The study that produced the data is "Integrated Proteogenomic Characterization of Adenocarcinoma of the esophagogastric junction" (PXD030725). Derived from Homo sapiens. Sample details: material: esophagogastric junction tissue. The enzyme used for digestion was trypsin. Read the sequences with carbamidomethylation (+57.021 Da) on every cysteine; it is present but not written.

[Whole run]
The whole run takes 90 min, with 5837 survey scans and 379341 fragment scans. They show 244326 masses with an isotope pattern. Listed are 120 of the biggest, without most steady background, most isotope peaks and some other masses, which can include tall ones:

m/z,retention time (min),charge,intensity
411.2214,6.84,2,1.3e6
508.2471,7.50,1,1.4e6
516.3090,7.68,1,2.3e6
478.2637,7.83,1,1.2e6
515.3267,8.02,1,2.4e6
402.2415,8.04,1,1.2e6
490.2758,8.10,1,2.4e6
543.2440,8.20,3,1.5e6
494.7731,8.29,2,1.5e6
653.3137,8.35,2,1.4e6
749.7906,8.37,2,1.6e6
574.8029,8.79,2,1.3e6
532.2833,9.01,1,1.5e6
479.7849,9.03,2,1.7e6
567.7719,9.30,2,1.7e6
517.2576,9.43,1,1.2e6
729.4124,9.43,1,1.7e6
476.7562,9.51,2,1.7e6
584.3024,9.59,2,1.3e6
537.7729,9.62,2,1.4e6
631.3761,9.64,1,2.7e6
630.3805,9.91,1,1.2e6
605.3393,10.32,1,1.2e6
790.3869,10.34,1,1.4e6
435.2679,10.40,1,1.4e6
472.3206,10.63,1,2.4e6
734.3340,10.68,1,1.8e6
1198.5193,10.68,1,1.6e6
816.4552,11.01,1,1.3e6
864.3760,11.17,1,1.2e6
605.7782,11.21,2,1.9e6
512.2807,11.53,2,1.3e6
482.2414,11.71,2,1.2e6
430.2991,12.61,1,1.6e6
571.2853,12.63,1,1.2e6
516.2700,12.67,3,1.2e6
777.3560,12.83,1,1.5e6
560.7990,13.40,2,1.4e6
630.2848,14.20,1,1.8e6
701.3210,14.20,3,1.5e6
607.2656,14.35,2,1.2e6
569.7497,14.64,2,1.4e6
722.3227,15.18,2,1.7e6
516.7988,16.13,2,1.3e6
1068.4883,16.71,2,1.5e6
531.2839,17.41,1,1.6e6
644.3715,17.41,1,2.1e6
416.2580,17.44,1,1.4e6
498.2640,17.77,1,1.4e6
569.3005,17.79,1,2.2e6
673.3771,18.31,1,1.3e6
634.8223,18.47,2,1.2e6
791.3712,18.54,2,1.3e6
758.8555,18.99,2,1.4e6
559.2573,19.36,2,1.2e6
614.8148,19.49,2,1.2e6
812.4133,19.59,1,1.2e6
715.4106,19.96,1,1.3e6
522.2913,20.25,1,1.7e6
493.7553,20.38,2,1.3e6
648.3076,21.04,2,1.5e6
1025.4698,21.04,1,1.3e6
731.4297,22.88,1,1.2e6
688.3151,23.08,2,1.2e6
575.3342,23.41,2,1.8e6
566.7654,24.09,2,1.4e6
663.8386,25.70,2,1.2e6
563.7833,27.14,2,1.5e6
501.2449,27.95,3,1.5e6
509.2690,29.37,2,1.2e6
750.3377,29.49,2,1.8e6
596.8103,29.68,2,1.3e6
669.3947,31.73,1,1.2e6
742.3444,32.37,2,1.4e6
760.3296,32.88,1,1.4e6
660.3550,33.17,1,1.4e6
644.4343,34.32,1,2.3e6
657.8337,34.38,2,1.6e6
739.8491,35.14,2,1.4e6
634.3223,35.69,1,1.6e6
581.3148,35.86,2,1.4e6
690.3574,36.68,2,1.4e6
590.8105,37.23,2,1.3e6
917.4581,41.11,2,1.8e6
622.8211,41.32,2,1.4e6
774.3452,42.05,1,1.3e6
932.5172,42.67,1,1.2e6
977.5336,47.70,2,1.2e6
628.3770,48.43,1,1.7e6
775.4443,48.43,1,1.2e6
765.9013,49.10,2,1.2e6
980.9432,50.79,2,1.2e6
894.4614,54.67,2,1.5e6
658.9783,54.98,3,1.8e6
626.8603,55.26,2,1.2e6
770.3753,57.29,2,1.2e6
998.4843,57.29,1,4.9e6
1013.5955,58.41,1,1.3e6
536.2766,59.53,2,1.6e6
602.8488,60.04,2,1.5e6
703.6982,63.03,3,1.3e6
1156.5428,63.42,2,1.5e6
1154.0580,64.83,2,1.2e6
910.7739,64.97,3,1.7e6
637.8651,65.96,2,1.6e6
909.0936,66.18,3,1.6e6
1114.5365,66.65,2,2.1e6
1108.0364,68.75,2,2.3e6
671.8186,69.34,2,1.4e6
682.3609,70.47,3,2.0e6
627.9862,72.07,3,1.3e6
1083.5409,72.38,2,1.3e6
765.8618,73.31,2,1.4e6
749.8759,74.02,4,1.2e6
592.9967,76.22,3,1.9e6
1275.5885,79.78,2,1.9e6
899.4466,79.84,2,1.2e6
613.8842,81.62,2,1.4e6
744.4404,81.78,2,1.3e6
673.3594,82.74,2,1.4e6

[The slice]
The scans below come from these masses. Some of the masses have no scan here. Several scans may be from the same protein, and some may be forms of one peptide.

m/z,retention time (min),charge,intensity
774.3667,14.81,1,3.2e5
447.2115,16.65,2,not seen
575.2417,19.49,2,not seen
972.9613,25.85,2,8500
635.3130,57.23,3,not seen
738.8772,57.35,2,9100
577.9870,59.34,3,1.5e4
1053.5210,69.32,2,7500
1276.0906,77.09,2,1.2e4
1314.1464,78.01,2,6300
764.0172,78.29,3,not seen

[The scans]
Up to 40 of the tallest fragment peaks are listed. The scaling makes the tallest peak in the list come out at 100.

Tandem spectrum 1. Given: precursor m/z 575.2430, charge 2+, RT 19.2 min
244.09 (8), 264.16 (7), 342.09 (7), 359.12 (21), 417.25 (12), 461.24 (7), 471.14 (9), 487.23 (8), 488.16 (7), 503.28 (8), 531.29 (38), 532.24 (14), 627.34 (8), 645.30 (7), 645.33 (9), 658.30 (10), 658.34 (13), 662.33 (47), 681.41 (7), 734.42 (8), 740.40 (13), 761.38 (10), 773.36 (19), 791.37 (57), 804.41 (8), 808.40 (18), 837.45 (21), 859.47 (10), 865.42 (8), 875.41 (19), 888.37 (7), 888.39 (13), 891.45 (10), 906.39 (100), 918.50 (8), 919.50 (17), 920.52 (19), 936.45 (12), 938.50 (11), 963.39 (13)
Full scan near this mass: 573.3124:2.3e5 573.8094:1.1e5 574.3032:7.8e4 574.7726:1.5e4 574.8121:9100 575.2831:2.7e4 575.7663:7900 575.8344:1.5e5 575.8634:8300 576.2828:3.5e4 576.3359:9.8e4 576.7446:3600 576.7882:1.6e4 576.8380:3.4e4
Interpreted peaks: 417.25 is y3 +LER | 531.29 is y4 +N | 662.33 is y5 +M | 791.37 is y6 +E | 906.39 is y7 +D | 244.09 is b2 +DQ | 359.12 is b3 +D | 488.16 is b4 +E | 645.30 is y5-NH3 | 773.36 is y6-H2O | 888.39 is y7-H2O | 342.09 is b3-NH3 | 471.14 is b4-NH3
Possible sequences:
#1 DQDEMNLER, probability 0.99

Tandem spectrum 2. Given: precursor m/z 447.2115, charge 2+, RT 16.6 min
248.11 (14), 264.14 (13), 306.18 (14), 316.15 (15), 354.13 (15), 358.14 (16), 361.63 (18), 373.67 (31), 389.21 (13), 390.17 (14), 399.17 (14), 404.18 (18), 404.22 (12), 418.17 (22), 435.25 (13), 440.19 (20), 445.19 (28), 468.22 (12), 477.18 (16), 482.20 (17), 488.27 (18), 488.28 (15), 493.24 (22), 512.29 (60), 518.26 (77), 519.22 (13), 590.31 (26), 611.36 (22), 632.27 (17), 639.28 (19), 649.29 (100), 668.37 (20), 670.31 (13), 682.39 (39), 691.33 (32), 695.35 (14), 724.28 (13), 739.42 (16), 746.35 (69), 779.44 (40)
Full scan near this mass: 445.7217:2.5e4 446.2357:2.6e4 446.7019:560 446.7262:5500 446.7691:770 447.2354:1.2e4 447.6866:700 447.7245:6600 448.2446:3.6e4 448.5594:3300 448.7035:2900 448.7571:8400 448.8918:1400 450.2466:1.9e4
Interpreted peaks: 389.21 is y4 | 518.26 is y5 +E | 649.29 is y6 +M | 746.35 is y7 +P | 632.27 is y6-NH3
Possible sequences:
#1 FPMEGGQK, probability 0.98

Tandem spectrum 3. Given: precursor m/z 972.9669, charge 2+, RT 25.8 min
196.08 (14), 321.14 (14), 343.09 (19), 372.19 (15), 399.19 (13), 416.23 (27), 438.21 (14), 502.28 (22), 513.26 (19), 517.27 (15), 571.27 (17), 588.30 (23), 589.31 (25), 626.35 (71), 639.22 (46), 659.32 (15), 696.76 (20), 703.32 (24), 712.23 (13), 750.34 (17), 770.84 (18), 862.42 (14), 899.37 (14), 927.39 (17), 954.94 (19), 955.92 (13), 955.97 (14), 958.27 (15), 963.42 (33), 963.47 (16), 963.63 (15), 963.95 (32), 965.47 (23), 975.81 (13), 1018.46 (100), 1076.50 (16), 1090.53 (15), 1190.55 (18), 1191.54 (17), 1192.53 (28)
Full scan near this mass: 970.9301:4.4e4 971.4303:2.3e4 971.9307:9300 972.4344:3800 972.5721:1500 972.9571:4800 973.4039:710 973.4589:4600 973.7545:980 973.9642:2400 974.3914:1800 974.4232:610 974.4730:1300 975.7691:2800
Interpreted peaks: 416.23 is y4 | 517.27 is y5 +T | 588.30 is y6 +A | 1076.50 is y11 | 1190.55 is y12 +N | 513.26 is b6 | 626.35 is b7 +L | 965.47 is b10-H2O | 963.95 is prec-H2O^2
Possible sequences:
#1 LGEAAALENNTGSEATGPSR, probability 0.80

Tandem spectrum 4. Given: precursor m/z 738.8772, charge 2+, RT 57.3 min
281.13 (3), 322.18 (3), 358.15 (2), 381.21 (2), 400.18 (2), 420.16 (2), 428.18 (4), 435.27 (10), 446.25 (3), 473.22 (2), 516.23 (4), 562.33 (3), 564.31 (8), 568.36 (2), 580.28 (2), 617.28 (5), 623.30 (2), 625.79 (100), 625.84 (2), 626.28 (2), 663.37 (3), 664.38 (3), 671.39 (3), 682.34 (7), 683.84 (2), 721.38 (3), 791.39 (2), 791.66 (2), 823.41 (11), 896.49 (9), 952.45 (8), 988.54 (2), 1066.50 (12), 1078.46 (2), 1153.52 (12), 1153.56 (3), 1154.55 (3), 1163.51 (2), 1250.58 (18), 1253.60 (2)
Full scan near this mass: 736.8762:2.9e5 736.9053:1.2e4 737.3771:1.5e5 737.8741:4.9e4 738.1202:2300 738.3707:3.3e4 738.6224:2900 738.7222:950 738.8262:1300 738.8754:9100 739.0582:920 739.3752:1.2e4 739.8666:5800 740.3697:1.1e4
Interpreted peaks: 322.18 is y2 +FR | 435.27 is y3 +L | 564.31 is y4 +E | 823.41 is y6 +CV | 952.45 is y7 +E | 1066.50 is y8 +N | 1153.52 is y9 +S | 1250.58 is y10 +P | 625.79 is y10^2 | 682.34 is y11^2 +L | 617.28 is y10-NH3^2 | 428.18 is int PSNE
Possible sequences:
#1 LLPSNECVELFR, probability 0.99

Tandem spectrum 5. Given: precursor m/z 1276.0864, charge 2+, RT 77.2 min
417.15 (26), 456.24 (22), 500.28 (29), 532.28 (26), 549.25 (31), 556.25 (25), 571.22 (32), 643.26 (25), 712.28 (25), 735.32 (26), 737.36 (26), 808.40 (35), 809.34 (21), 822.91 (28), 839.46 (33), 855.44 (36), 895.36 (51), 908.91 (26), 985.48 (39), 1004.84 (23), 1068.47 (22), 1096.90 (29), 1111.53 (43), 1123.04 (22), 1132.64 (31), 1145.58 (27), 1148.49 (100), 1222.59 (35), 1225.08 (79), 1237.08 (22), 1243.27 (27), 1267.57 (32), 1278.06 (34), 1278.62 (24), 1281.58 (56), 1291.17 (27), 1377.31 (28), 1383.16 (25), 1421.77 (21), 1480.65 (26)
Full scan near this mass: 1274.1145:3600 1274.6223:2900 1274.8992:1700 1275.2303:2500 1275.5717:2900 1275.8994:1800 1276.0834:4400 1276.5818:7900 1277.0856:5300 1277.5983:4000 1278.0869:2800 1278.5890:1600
Interpreted peaks: 549.25 is y5 | 735.32 is y6 +W | 895.36 is y7 +C | 1148.49 is y10 +PGV | 1480.65 is y13 +GQF | 855.44 is b7 | 1267.57 is prec-NH3^2 | 456.24 is int VVEQ
Possible sequences:
#1 NWVVEQVESGQFPGVCWDDTAK, probability 0.90

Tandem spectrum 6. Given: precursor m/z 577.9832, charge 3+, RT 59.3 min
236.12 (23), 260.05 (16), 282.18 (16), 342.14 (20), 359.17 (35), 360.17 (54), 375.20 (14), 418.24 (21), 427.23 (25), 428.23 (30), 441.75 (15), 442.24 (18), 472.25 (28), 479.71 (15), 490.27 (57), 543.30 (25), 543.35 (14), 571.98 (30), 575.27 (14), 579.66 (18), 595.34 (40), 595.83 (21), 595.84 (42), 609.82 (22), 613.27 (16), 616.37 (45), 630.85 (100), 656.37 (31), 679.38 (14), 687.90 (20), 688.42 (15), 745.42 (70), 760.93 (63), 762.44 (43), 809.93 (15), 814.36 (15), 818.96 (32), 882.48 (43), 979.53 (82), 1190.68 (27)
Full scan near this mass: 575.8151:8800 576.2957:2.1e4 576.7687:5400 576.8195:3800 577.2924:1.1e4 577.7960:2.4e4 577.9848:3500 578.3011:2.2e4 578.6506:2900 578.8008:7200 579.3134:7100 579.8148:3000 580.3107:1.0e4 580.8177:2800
Interpreted peaks: 616.37 is y5 | 745.42 is y6 +E | 882.48 is y7 +H | 441.75 is y7^2 | 979.53 is y8 +P | 490.27 is y8^2 | 595.34 is y10^2 +PL | 630.85 is y11^2 +A | 760.93 is y13^2 +FL | 359.17 is b3 +PNF | 472.25 is b4 +L | 543.30 is b5 +A | 571.98 is prec-H2O^3 | 282.18 is int LAP | 375.20 is int NFL | 595.84 is y10^2+i
Possible sequences:
#1 PNFLAPLPHEVTQLR, probability 0.99

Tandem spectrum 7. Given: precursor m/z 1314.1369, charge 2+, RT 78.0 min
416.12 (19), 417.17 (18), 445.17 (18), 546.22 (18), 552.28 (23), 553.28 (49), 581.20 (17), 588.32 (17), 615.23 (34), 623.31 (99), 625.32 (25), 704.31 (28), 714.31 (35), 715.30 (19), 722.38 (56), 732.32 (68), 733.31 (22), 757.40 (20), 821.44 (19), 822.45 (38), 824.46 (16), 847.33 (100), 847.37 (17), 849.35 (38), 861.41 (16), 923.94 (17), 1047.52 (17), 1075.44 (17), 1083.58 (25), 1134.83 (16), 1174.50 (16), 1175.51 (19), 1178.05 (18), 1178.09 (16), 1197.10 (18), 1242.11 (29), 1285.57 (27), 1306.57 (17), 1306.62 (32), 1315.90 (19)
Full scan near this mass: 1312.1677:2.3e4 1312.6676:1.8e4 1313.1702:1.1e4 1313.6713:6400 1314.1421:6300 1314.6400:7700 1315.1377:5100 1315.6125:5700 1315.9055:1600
Interpreted peaks: 552.28 is y4 | 623.31 is y5 +A | 722.38 is y6 +V | 821.44 is y7 +V | 1083.58 is y9 +YV | 1242.11 is y22^2 | 445.17 is b5 | 546.22 is b6 +T | 732.32 is b8 +SV | 847.33 is b9 +D | 1075.44 is b11 +PM | 1174.50 is b12 +V | 615.23 is b7-H2O | 714.31 is b8-H2O | 715.30 is b8-NH3 | 1175.51 is b12+i
Possible sequences:
#1 SGGDQTSVDPMVLEQYVVVANYQK, probability 0.99

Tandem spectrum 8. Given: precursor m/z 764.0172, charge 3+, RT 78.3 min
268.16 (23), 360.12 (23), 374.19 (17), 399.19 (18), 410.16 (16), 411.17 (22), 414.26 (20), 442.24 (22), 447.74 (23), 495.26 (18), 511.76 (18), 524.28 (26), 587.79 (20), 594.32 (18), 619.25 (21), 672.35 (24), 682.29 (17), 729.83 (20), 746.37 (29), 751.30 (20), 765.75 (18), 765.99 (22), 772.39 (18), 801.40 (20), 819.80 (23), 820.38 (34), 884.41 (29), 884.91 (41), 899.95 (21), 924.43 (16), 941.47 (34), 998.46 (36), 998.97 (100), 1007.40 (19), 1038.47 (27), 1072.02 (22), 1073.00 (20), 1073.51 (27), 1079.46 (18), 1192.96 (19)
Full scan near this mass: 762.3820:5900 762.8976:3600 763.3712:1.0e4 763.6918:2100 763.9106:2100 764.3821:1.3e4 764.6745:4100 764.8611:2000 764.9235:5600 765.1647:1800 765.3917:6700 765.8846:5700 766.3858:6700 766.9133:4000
Interpreted peaks: 820.38 is y14^2 | 884.41 is y15^2 +Q | 998.46 is y17^2 +DL | 1072.02 is y18^2 +F | 410.16 is b3 +FFD | 884.91 is y15^2+i
Possible sequences:
#1 FFDLQMQMLDKFPMEGGQK, probability 0.90

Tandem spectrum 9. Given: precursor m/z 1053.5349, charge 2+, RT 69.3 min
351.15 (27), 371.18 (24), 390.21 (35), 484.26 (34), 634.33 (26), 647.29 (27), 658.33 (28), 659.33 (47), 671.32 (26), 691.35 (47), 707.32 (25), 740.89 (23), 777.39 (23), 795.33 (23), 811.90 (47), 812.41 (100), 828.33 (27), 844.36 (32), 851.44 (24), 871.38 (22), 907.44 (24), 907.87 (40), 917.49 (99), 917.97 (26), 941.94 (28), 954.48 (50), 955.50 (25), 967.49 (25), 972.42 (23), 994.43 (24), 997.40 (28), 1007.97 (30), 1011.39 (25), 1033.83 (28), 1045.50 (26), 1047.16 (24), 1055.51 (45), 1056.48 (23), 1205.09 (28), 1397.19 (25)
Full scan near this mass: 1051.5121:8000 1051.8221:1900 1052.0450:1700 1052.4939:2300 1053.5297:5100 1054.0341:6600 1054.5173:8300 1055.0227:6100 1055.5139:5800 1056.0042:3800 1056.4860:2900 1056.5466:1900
Interpreted peaks: 658.33 is y7 | 954.48 is y10 +PQA | 811.90 is y16^2 | 371.18 is b3 +LCP | 484.26 is b4 +I | 967.49 is b8
Possible sequences:
#1 LCPIPISWNAPQAPPGPGPH, probability 0.40

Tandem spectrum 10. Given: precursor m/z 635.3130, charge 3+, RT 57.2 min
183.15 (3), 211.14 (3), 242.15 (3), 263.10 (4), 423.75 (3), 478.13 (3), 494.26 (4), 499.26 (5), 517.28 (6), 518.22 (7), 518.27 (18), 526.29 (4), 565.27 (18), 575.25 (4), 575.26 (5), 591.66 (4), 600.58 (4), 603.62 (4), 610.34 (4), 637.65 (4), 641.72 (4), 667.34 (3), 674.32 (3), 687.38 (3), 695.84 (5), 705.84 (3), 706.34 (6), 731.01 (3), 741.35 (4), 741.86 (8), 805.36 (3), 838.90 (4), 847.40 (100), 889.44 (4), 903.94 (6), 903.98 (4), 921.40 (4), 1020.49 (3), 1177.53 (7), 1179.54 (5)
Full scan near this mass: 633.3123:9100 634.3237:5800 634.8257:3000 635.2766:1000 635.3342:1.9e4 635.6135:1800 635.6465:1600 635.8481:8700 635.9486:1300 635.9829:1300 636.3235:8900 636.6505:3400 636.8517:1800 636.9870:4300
Interpreted peaks: 517.28 is y4 | 687.38 is y6 +GL | 889.44 is y8 +DS | 1020.49 is y9 +M | 705.84 is y13^2 | 847.40 is y16^2 +PDA | 565.27 is y16^3 | 903.94 is y17^2 +L | 211.14 is b2 +PL | 494.26 is b5 +PDA | 499.26 is y4-H2O | 838.90 is y16-NH3^2 | 183.15 is a2
Possible sequences:
#1 PLPDAPHGVMDSGLPWSK, probability 0.90

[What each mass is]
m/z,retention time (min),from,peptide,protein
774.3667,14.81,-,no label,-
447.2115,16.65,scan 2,FPMEGGQK,SH3PXD2B
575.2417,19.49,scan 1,DQDEMNLER,SH3PXD2B
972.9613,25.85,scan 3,LGEAAALENNTGSEATGPSR (uncertain),"SH3PXD2B, if the peptide is right"
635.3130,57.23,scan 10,PLPDAPHGVMDSGLPWSK,SH3PXD2B
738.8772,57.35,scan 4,LLPSNECVELFR,IRF9
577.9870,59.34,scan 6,PNFLAPLPHEVTQLR,SH3PXD2B
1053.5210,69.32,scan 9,LCPIPISWNAPQAPPGPGPH (only a guess),"IRF9, if the peptide is right"
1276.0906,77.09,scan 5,NWVVEQVESGQFPGVCWDDTAK,IRF9
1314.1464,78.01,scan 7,SGGDQTSVDPMVLEQYVVVANYQK,SH3PXD2B
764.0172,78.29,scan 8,FFDLQMQMLDKFPMEGGQK,SH3PXD2B

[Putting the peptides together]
- Scans 1, 2, 6, 7, 8 and 10: 6 peptides of SH3 and PX domain-containing protein 2B (SH3PXD2B, A1X283). These scans cover residues 48-66, 142-165, 236-244, 434-448 and 469-486 of its 911 residues. Scan 3 may belong here too.
- Scans 4 and 5: 2 peptides of Interferon regulatory factor 9 (IRF9, Q00978). These scans cover residues 14-35 and 313-324 of its 393 residues. Scan 9 may belong here too.